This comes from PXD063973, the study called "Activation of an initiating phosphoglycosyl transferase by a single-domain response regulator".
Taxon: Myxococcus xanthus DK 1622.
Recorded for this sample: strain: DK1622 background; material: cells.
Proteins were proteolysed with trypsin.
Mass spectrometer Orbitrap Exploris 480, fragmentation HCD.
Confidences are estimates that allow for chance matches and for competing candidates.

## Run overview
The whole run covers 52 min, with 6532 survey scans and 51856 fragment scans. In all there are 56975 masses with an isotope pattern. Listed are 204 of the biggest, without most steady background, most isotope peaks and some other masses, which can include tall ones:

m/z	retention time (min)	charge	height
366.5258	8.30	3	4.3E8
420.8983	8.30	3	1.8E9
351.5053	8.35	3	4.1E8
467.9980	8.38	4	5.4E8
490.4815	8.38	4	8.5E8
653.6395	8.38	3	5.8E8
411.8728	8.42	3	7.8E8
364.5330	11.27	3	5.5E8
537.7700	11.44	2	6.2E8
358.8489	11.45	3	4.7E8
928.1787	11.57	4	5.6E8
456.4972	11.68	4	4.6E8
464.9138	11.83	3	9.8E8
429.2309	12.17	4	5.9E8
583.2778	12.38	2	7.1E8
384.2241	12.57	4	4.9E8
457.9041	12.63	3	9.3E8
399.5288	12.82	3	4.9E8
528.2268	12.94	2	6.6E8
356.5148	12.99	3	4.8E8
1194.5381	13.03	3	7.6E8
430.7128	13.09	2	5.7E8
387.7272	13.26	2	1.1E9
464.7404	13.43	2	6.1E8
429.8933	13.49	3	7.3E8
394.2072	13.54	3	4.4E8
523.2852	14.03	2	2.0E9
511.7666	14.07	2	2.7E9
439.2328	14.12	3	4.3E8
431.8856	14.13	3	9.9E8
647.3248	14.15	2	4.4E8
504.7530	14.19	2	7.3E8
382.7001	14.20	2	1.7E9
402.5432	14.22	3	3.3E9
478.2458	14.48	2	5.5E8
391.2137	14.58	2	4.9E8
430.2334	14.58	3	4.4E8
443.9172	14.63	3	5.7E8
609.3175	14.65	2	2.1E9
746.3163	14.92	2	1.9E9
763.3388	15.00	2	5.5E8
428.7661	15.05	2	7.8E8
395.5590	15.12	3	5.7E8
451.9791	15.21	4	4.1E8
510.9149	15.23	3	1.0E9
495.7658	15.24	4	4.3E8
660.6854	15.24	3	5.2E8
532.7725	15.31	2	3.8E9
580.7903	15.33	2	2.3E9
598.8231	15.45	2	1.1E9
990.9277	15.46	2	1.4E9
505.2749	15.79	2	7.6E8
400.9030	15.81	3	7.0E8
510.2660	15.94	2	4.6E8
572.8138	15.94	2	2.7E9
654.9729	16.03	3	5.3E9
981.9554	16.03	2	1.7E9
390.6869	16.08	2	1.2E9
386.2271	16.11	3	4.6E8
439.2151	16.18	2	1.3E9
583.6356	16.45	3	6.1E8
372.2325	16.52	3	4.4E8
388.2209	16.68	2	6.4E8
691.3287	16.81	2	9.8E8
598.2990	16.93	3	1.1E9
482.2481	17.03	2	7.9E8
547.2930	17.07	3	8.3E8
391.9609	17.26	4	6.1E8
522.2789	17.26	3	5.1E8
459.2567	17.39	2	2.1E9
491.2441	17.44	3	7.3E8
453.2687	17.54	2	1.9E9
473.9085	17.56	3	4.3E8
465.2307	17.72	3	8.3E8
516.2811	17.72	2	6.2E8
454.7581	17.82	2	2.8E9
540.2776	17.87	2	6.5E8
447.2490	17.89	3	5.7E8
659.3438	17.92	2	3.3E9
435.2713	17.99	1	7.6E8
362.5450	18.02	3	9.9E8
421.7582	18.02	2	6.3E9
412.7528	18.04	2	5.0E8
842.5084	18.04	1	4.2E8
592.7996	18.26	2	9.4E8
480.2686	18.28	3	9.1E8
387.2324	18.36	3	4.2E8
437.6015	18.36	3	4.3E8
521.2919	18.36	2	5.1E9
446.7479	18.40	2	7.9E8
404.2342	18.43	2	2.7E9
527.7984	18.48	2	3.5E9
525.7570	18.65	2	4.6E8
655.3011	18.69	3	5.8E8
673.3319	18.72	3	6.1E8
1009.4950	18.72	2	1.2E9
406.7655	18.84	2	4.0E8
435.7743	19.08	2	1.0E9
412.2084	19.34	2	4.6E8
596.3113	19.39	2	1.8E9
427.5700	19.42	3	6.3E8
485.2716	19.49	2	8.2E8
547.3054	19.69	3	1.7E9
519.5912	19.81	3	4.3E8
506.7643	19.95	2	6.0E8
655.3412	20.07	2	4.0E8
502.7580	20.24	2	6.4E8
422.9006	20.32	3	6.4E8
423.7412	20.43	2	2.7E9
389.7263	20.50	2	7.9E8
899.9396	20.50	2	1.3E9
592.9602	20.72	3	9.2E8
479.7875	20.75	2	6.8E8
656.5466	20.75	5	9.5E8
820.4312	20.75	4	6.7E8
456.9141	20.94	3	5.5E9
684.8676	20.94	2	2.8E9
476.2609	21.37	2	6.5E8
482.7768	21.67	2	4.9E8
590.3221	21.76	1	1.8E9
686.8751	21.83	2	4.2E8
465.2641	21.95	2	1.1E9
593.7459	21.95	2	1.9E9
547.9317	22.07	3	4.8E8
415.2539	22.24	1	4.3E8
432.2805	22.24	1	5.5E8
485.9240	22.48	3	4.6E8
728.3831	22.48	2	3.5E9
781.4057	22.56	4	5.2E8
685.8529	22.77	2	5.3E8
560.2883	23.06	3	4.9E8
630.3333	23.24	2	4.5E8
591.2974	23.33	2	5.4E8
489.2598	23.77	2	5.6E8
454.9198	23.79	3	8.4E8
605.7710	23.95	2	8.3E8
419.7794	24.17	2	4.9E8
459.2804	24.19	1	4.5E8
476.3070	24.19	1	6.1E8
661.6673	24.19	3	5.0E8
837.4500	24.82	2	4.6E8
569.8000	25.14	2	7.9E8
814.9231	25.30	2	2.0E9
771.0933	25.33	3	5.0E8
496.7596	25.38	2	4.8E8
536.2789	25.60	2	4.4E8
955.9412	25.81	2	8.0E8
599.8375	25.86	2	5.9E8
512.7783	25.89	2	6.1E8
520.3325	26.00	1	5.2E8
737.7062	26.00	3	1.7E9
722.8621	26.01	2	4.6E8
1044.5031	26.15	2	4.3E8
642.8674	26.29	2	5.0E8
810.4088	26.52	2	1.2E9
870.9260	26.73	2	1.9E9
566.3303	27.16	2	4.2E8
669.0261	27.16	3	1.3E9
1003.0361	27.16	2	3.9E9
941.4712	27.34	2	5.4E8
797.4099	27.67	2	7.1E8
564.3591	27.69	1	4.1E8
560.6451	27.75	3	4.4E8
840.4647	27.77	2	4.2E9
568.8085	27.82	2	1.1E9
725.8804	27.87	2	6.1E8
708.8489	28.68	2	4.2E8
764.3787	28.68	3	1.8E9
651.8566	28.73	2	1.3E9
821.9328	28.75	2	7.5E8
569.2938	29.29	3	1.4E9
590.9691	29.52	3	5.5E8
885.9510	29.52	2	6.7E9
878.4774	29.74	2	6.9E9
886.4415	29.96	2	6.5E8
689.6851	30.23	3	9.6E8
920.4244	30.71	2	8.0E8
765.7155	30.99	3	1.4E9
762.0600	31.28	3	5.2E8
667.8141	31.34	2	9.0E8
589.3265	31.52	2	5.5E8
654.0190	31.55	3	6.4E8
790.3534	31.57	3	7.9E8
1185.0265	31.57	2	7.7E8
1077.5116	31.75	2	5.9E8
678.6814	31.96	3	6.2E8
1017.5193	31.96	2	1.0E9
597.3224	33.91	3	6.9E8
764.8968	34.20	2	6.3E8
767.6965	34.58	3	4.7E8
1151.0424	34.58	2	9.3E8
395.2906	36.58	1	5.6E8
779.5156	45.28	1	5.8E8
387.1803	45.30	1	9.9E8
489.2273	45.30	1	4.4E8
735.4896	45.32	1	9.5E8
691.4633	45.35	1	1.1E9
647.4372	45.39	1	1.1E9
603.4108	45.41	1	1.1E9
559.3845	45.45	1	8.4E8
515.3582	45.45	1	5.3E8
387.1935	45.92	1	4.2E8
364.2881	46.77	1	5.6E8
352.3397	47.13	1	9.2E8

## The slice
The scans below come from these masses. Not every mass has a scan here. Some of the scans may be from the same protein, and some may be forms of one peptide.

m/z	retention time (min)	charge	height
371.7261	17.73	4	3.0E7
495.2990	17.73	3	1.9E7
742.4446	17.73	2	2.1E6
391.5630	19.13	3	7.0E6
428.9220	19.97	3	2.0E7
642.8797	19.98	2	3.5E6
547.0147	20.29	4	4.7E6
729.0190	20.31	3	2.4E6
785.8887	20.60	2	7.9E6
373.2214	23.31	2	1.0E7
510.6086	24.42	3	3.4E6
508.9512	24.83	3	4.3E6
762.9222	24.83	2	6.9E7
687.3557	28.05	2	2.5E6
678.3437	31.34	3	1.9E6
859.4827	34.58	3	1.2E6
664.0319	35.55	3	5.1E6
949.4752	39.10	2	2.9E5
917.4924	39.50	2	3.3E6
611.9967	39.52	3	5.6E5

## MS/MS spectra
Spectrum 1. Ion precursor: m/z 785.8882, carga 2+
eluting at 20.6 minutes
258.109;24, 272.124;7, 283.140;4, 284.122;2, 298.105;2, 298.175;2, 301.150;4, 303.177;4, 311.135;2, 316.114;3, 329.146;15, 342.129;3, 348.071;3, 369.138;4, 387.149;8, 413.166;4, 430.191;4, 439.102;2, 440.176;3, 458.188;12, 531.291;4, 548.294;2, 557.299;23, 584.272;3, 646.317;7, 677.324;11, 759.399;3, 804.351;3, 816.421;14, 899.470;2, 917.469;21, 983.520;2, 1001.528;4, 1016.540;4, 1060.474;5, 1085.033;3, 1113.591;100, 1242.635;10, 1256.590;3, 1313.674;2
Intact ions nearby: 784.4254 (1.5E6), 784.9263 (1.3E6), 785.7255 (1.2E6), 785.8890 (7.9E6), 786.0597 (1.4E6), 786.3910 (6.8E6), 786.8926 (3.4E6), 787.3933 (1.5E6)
Best hit: ADAAEPVTGIDVEGAR, 0.99
From: ATP synthase epsilon chain (atpC, Q1CX38)
Marked peaks: 303.177 -> y3, 531.291 -> y5, 646.317 -> y6, 759.399 -> y7, 816.421 -> y8, 917.469 -> y9, 1016.540 -> y10, 1113.591 -> y11, 557.299 -> y11++, 1242.635 -> y12, 1313.674 -> y13, 258.109 -> b3, 329.146 -> b4, 458.188 -> b5, 548.294 -> y11-H2O++, 311.135 -> b4-H2O, 440.176 -> b5-H2O, 301.150 -> a4, 430.191 -> a5, 272.124 -> int. AAE, 298.175 -> int. PVT, 387.149 -> int. DAAE

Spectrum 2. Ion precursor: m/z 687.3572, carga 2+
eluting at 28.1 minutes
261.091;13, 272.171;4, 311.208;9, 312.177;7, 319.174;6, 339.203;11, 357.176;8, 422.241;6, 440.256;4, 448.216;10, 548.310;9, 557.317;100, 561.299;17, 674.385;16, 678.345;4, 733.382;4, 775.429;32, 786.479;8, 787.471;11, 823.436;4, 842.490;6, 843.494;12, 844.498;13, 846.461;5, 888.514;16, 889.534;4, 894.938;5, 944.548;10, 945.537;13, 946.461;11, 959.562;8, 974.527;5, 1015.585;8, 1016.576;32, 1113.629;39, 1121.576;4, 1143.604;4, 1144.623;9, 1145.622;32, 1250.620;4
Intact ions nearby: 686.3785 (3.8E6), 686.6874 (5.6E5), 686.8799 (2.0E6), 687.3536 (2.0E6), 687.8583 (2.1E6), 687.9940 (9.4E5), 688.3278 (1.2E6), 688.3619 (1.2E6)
Best hit: MEPGALTLIESGR, 0.99
From: ATP synthase epsilon chain (atpC, Q1CX38)
Marked peaks: 319.174 -> y3, 448.216 -> y4, 561.299 -> y5, 674.385 -> y6, 775.429 -> y7, 888.514 -> y8, 959.562 -> y9, 1016.576 -> y10, 1113.629 -> y11, 557.317 -> y11++, 261.091 -> b2, 548.310 -> y11-H2O++, 339.203 -> int. PGAL

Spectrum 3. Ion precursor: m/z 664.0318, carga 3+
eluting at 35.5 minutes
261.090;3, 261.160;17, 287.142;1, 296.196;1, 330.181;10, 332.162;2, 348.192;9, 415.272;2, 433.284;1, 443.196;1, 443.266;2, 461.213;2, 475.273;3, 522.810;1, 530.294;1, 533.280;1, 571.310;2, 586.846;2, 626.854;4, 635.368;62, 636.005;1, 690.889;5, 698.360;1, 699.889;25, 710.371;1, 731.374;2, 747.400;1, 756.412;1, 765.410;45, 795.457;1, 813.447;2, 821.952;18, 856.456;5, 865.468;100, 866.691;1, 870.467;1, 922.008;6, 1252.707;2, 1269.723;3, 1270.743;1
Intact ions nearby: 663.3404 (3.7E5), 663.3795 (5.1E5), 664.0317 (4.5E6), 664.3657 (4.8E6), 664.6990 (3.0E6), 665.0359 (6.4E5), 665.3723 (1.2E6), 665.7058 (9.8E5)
Best hit: FLSLMEPGALTLIESGRR, 0.99
From: ATP synthase epsilon chain (atpC, Q1CX38)
Marked peaks: 475.273 -> y4, 522.810 -> y9++, 586.846 -> y11++, 1269.723 -> y12, 635.368 -> y12++, 699.889 -> y13++, 765.410 -> y14++, 821.952 -> y15++, 865.468 -> y16++, 922.008 -> y17++, 261.160 -> b2, 348.192 -> b3, 1252.707 -> y12-NH3, 626.854 -> y12-NH3++, 690.889 -> y13-H2O++, 856.456 -> y16-H2O++, 330.181 -> b3-H2O, 443.266 -> b4-H2O, 261.090 -> int. ME, 332.162 -> int. SLM

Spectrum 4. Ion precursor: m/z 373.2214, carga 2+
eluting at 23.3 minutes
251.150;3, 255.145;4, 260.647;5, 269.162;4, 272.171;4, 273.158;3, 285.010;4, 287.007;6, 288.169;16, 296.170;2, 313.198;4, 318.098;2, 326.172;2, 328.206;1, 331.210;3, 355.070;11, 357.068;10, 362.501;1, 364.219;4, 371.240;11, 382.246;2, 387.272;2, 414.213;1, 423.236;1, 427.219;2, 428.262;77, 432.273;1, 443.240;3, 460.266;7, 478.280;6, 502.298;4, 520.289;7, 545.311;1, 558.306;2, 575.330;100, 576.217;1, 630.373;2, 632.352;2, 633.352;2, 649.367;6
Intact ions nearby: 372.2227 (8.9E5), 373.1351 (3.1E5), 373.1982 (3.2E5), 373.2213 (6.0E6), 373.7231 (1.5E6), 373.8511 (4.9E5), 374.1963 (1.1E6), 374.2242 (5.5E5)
Best hit: GLFGVRP, 0.99
From: ATP synthase epsilon chain (atpC, Q1CX38)
Marked peaks: 272.171 -> y2, 371.240 -> y3, 428.262 -> y4, 575.330 -> y5, 288.169 -> y5++, 630.373 -> b6, 255.145 -> y2-NH3, 558.306 -> y5-NH3, 364.219 -> p-H2O++, 313.198 -> int. GVR, 460.266 -> int. FGVR

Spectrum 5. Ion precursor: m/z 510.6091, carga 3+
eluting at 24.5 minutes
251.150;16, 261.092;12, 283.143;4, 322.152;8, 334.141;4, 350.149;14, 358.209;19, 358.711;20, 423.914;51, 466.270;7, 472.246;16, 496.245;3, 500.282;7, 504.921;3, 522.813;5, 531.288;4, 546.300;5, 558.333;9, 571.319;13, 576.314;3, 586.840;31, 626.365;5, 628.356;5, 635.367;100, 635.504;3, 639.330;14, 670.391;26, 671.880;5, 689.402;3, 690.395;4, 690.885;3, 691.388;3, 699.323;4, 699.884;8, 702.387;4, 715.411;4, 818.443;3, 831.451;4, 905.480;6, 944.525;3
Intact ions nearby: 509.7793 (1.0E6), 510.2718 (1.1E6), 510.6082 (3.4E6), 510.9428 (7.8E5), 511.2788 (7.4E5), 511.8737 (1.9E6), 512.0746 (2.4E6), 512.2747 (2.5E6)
Against scan 3, this peptide measures about 460.27 Da lighter. Recurring here: scan 3's y9++, y11++, y12++ and y13++.
Best hit: MEPGALTLIESGRR, 0.90
From: ATP synthase epsilon chain (atpC, Q1CX38)
Marked peaks: 466.270 -> y8++, 522.813 -> y9++, 558.333 -> y10++, 586.840 -> y11++, 635.367 -> y12++, 423.914 -> y12+++, 699.884 -> y13++, 261.092 -> b2, 626.365 -> y12-H2O++, 690.885 -> y13-H2O++, 691.388 -> y13-NH3++

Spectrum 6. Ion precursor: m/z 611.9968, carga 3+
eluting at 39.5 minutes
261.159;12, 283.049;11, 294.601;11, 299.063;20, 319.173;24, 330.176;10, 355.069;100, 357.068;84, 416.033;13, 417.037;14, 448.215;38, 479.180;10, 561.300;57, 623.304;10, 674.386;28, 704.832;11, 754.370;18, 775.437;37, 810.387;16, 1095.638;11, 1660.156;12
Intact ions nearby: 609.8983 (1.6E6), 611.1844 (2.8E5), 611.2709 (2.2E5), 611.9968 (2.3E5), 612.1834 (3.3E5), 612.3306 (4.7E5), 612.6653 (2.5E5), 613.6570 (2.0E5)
Relative to scan 2, the neutral mass is about 460.27 Da heavier. Recurring here: scan 2's y3, y4, y5, y6 and y7.
Best hit: FLSLMEPGALTLIESGR, 0.90
From: ATP synthase epsilon chain (atpC, Q1CX38)
Marked peaks: 319.173 -> y3, 448.215 -> y4, 561.300 -> y5, 674.386 -> y6, 775.437 -> y7, 261.159 -> b2, 330.176 -> b3-H2O

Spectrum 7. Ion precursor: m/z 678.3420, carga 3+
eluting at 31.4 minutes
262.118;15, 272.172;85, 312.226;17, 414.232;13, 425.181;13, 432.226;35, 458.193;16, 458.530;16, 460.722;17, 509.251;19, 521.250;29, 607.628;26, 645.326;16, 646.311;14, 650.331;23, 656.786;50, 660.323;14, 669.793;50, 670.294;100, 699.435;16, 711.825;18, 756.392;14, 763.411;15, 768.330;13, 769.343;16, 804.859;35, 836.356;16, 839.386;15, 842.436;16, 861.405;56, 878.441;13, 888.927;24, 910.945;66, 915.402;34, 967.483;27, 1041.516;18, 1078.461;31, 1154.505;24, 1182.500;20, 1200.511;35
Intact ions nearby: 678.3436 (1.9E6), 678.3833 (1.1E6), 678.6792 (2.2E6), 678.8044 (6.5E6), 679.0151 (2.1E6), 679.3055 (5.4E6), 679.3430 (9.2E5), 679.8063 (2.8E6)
Best hit: VLVLADAAEPVTGIDVEGAR with a calcium ion in place of two protons (+37.947 Da); the site is not settled, 0.40
From: ATP synthase epsilon chain (atpC, Q1CX38), if the peptide is right
Marked peaks: 432.226 -> y4, 646.311 -> y6, 711.825 -> y14++, 769.343 -> y15++, 804.859 -> y16++, 861.405 -> y17++, 910.945 -> y18++, 607.628 -> y18+++, 967.483 -> y19++, 645.326 -> y19+++, 312.226 -> b3

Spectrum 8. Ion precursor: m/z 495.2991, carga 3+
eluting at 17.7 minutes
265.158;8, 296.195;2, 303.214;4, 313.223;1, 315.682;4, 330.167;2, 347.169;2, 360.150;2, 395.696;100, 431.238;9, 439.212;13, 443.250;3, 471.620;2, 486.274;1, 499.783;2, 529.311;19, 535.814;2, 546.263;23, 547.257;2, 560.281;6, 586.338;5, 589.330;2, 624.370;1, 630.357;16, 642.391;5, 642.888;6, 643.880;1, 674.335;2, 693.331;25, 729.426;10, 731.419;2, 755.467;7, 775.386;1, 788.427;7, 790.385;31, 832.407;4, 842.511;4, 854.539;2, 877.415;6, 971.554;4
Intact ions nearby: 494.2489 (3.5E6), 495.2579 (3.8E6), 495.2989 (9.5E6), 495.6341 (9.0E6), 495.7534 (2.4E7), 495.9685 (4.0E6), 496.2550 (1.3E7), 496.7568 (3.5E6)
Best hit: AKLTVEIVTPEKR, 0.99
From: ATP synthase epsilon chain (atpC, Q1CX38)
Marked peaks: 303.214 -> y2, 529.311 -> y4, 265.158 -> y4++, 630.357 -> y5, 315.682 -> y5++, 729.426 -> y6, 842.511 -> y7, 971.554 -> y8, 535.814 -> y9++, 586.338 -> y10++, 471.620 -> y12+++, 313.223 -> b3, 755.467 -> b7, 854.539 -> b8, 296.195 -> b3-NH3, 624.370 -> b6-H2O, 330.167 -> int. TVE, 443.250 -> int. LTVE

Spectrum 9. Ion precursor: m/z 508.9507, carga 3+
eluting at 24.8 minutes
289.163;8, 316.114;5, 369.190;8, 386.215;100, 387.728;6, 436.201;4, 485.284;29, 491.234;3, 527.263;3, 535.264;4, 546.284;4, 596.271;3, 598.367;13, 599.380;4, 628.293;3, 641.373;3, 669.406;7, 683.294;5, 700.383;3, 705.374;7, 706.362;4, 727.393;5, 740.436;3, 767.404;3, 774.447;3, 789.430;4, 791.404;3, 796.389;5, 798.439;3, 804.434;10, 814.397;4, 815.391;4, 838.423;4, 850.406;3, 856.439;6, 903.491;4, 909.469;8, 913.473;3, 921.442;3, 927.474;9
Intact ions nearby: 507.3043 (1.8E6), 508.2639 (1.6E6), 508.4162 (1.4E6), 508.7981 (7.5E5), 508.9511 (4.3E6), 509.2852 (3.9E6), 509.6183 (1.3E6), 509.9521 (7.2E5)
Best hit: ILSVQADEAIVPGGR, 0.99
From: ATP synthase epsilon chain (atpC, Q1CX38)
Marked peaks: 289.163 -> y3, 386.215 -> y4, 485.284 -> y5, 598.367 -> y6, 669.406 -> y7, 798.439 -> y8, 913.473 -> y9, 727.393 -> b7, 856.439 -> b8, 927.474 -> b9, 369.190 -> y4-NH3, 838.423 -> b8-H2O, 909.469 -> b9-H2O, 316.114 -> int. ADE

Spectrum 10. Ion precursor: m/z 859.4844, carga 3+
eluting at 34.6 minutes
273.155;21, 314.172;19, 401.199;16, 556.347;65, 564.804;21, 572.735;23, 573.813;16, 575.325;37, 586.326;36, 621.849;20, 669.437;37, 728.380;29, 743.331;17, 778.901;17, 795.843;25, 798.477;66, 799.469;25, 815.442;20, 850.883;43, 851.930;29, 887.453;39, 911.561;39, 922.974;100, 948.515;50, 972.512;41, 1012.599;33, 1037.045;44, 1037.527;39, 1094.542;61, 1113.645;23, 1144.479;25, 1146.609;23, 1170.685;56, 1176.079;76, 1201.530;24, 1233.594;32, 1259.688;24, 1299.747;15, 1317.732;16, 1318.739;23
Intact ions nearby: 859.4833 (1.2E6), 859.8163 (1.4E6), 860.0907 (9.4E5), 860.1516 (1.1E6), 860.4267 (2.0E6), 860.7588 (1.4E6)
Best hit: ALESGKPPPAPTLFGTTLELPVAAAK, 0.99
From: DNA mismatch repair protein MutL (mutL, Q1D568)
Marked peaks: 556.347 -> y6, 669.437 -> y7, 798.477 -> y8, 911.561 -> y9, 1012.599 -> y10, 1113.645 -> y11, 1170.685 -> y12, 1317.732 -> y13, 314.172 -> b3, 401.199 -> b4, 586.326 -> b6, 948.515 -> b10, 1146.609 -> b12, 573.813 -> b12++, 1259.688 -> b13, 1299.747 -> y13-H2O, 564.804 -> b12-H2O++, 621.849 -> b13-NH3++, 273.155 -> int. SGK, 1318.739 -> y13 isotope

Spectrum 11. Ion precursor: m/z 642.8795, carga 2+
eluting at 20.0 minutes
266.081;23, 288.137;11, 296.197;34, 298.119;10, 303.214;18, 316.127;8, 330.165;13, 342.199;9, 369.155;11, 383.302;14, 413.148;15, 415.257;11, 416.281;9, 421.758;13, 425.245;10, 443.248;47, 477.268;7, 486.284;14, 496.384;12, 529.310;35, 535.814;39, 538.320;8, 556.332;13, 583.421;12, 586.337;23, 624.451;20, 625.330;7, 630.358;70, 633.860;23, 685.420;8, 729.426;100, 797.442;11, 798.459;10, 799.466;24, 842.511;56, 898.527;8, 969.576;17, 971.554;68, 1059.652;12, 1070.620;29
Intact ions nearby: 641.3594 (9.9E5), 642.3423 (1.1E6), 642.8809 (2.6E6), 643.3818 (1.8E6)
Against scan 8, this peptide measures about 199.13 Da lighter. The peaks in common include that scan's y2, y4, y5, y6, y7, y8, y9++ and y10++. Moved by the same mass: scan 8's b7 to 556.332 (b5 here).
Best hit: LTVEIVTPEKR, 0.99
From: ATP synthase epsilon chain (atpC, Q1CX38)
Marked peaks: 303.214 -> y2, 529.310 -> y4, 630.358 -> y5, 729.426 -> y6, 842.511 -> y7, 421.758 -> y7++, 971.554 -> y8, 486.284 -> y8++, 1070.620 -> y9, 535.814 -> y9++, 586.337 -> y10++, 443.248 -> b4, 556.332 -> b5, 296.197 -> b3-H2O, 538.320 -> b5-H2O, 415.257 -> a4, 330.165 -> int. TVE

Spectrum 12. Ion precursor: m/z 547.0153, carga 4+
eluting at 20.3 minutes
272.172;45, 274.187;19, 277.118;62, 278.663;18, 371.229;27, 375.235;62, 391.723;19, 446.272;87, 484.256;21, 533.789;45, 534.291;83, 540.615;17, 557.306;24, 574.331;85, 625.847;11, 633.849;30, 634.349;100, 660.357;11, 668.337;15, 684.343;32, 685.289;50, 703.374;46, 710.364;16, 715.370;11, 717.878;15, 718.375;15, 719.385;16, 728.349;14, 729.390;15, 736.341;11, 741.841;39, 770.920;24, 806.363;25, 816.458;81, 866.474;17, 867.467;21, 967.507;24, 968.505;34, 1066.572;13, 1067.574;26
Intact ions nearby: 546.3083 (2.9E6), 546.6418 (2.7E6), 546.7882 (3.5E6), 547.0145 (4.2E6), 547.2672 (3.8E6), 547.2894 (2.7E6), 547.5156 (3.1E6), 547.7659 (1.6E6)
Best hit: MKGMSSEDARFELEQATVR, 0.90
From: ATP synthase epsilon chain (atpC, Q1CX38)
Marked peaks: 274.187 -> y2, 375.235 -> y3, 446.272 -> y4, 574.331 -> y5, 703.374 -> y6, 816.458 -> y7, 660.357 -> y11++, 717.878 -> y12++, 741.841 -> b13++, 806.363 -> b14++, 557.306 -> y5-NH3, 278.663 -> y5-H2O++, 277.118 -> int. FE, 718.375 -> y12++ isotope

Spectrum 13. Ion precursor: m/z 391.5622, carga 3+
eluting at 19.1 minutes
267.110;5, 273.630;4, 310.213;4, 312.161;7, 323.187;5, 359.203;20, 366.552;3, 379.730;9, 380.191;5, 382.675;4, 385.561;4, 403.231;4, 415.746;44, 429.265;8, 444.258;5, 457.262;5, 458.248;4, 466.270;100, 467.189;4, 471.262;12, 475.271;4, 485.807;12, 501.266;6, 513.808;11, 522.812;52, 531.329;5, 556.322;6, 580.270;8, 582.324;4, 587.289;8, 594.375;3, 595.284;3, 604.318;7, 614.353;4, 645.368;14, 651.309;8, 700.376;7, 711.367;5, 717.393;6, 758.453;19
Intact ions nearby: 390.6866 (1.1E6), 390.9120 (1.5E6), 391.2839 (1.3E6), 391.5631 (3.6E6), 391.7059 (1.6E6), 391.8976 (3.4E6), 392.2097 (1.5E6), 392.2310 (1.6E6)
Best hit: GALTLIESGRR, 0.99
From: ATP synthase epsilon chain (atpC, Q1CX38)
Marked peaks: 475.271 -> y4, 604.318 -> y5, 717.393 -> y6, 359.203 -> y6++, 415.746 -> y7++, 466.270 -> y8++, 522.812 -> y9++, 457.262 -> y4-H2O, 458.248 -> y4-NH3, 587.289 -> y5-NH3, 700.376 -> y6-NH3, 513.808 -> y9-H2O++, 385.561 -> p-H2O+++

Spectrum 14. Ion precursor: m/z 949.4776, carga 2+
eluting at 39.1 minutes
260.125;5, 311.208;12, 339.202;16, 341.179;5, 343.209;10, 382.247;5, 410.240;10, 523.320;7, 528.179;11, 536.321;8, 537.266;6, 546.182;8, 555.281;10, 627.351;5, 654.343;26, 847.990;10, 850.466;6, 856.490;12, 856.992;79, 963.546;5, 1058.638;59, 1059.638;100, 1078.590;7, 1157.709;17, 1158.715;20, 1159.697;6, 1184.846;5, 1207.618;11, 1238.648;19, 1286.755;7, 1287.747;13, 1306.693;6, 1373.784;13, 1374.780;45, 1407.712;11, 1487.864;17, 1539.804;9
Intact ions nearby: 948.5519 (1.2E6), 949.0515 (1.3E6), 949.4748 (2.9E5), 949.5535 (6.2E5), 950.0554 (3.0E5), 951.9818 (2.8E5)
Best hit: TGTVMTVEDLFFNVPAR as its M+1 isotope, 0.90
From: DNA mismatch repair protein MutL (mutL, Q1D568)
Marked peaks: 343.209 -> y3, 850.466 -> y7, 963.546 -> y8, 1078.590 -> y9, 1207.618 -> y10, 1306.693 -> y11, 1407.712 -> y12, 260.125 -> b3, 341.179 -> b4-H2O

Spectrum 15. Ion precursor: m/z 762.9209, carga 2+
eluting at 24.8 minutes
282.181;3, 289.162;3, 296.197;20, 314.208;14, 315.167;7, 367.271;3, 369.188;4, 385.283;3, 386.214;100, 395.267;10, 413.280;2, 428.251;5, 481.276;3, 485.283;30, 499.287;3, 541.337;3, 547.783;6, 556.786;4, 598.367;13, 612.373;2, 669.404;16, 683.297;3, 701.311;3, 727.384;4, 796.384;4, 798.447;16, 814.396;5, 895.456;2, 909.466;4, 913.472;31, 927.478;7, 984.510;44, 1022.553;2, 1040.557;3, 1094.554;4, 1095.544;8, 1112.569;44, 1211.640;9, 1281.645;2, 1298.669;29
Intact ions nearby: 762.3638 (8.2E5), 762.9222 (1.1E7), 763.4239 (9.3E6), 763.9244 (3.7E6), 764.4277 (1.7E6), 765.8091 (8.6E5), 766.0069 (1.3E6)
The same neutral mass as scan 9, in a different charge state and at about the same time. Recurring here: scan 9's b9, y3, y4, y5, y6, y7, y8 and y9.
Best hit: ILSVQADEAIVPGGR, 0.99
From: ATP synthase epsilon chain (atpC, Q1CX38)
Marked peaks: 289.162 -> y3, 386.214 -> y4, 485.283 -> y5, 598.367 -> y6, 669.404 -> y7, 798.447 -> y8, 913.472 -> y9, 984.510 -> y10, 1112.569 -> y11, 556.786 -> y11++, 1211.640 -> y12, 1298.669 -> y13, 314.208 -> b3, 413.280 -> b4, 541.337 -> b5, 612.373 -> b6, 927.478 -> b9, 1040.557 -> b10, 369.188 -> y4-NH3, 895.456 -> y9-H2O, 1094.554 -> y11-H2O, 1095.544 -> y11-NH3, 547.783 -> y11-H2O++, 1281.645 -> y13-NH3, 296.197 -> b3-H2O, 395.267 -> b4-H2O, 909.466 -> b9-H2O, 1022.553 -> b10-H2O, 385.283 -> a4, 315.167 -> int. SVQ, 428.251 -> int. LSVQ

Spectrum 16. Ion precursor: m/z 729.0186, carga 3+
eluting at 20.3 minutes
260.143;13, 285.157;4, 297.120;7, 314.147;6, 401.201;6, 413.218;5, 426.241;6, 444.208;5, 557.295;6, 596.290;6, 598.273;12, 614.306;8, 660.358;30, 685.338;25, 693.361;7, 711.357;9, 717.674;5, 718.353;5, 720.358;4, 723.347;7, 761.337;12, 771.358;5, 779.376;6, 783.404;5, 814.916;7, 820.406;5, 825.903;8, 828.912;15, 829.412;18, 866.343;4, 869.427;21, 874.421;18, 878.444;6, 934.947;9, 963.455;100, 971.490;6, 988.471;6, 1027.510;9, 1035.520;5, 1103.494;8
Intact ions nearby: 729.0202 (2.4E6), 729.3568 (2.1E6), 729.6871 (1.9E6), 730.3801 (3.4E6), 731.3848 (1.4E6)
Best hit: MKGMSSEDARFELEQATVR, 0.90
From: ATP synthase epsilon chain (atpC, Q1CX38)
Marked peaks: 660.358 -> y11++, 825.903 -> y14++, 869.427 -> y15++, 934.947 -> y16++, 963.455 -> y17++, 1027.510 -> y18++, 685.338 -> y18+++, 260.143 -> b2, 866.343 -> b8, 723.347 -> p-NH3+++

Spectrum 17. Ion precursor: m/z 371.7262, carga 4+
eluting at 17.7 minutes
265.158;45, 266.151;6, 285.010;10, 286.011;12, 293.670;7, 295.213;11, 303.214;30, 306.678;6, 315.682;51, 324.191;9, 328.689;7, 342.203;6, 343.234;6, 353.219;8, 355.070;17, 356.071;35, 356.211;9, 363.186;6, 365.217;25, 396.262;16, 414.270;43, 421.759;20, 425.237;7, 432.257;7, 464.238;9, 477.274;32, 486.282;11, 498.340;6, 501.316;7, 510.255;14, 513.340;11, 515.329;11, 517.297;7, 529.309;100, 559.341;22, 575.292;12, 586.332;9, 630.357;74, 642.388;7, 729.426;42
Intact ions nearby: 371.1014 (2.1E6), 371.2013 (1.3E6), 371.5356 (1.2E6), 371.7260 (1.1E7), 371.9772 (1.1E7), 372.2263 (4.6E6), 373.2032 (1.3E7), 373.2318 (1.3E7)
Same neutral mass as scan 8, at another charge and at about the same time. Shared peaks include that scan's y2, y4, y4++, y5, y5++ and y6.
Best hit: AKLTVEIVTPEKR, 0.99
From: ATP synthase epsilon chain (atpC, Q1CX38)
Marked peaks: 303.214 -> y2, 432.257 -> y3, 529.309 -> y4, 265.158 -> y4++, 630.357 -> y5, 315.682 -> y5++, 729.426 -> y6, 365.217 -> y6++, 421.759 -> y7++, 486.282 -> y8++, 414.270 -> b4, 513.340 -> b5, 642.388 -> b6, 306.678 -> y5-H2O++, 356.211 -> y6-H2O++, 477.274 -> y8-H2O++, 295.213 -> b3-H2O, 396.262 -> b4-H2O, 324.191 -> int. VEI-H2O, 342.203 -> int. VEI, 343.234 -> int. KLT

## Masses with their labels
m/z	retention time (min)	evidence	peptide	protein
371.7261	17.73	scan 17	AKLTVEIVTPEKR	atpC
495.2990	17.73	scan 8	AKLTVEIVTPEKR	atpC
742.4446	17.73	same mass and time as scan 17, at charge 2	AKLTVEIVTPEKR	atpC
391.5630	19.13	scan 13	GALTLIESGRR	atpC
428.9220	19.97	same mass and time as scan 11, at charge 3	LTVEIVTPEKR	atpC
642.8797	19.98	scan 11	LTVEIVTPEKR	atpC
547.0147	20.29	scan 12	MKGMSSEDARFELEQATVR	atpC
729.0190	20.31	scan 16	MKGMSSEDARFELEQATVR	atpC
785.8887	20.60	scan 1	ADAAEPVTGIDVEGAR	atpC
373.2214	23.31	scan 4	GLFGVRP	atpC
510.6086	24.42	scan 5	MEPGALTLIESGRR	atpC
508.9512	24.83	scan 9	ILSVQADEAIVPGGR	atpC
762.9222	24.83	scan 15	ILSVQADEAIVPGGR	atpC
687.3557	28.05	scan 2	MEPGALTLIESGR	atpC
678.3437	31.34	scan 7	VLVLADAAEPVTGIDVEGAR with a calcium ion in place of two protons (+37.947 Da); the site is not settled (only a guess)	atpC, if the peptide is right
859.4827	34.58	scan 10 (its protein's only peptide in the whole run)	ALESGKPPPAPTLFGTTLELPVAAAK	mutL (rests on one peptide)
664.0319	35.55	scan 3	FLSLMEPGALTLIESGRR	atpC
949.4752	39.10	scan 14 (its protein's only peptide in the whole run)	TGTVMTVEDLFFNVPAR as its M+1 isotope	mutL (rests on one peptide)
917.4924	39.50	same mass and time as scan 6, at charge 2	FLSLMEPGALTLIESGR	atpC
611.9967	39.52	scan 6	FLSLMEPGALTLIESGR	atpC

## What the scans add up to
- Scans 1, 2, 3, 4, 5, 6, 8, 9, 11, 12, 13, 15, 16 and 17: 11 peptides of ATP synthase epsilon chain (atpC, Q1CX38). These scans cover residues 2-36, 41-58, 79-94 and 104-122 of its 136 residues. Scan 7 may belong here too.
- Scans 10 and 14: 2 peptides of DNA mismatch repair protein MutL (mutL, Q1D568). These scans cover residues 141-157 and 472-497 of its 619 residues.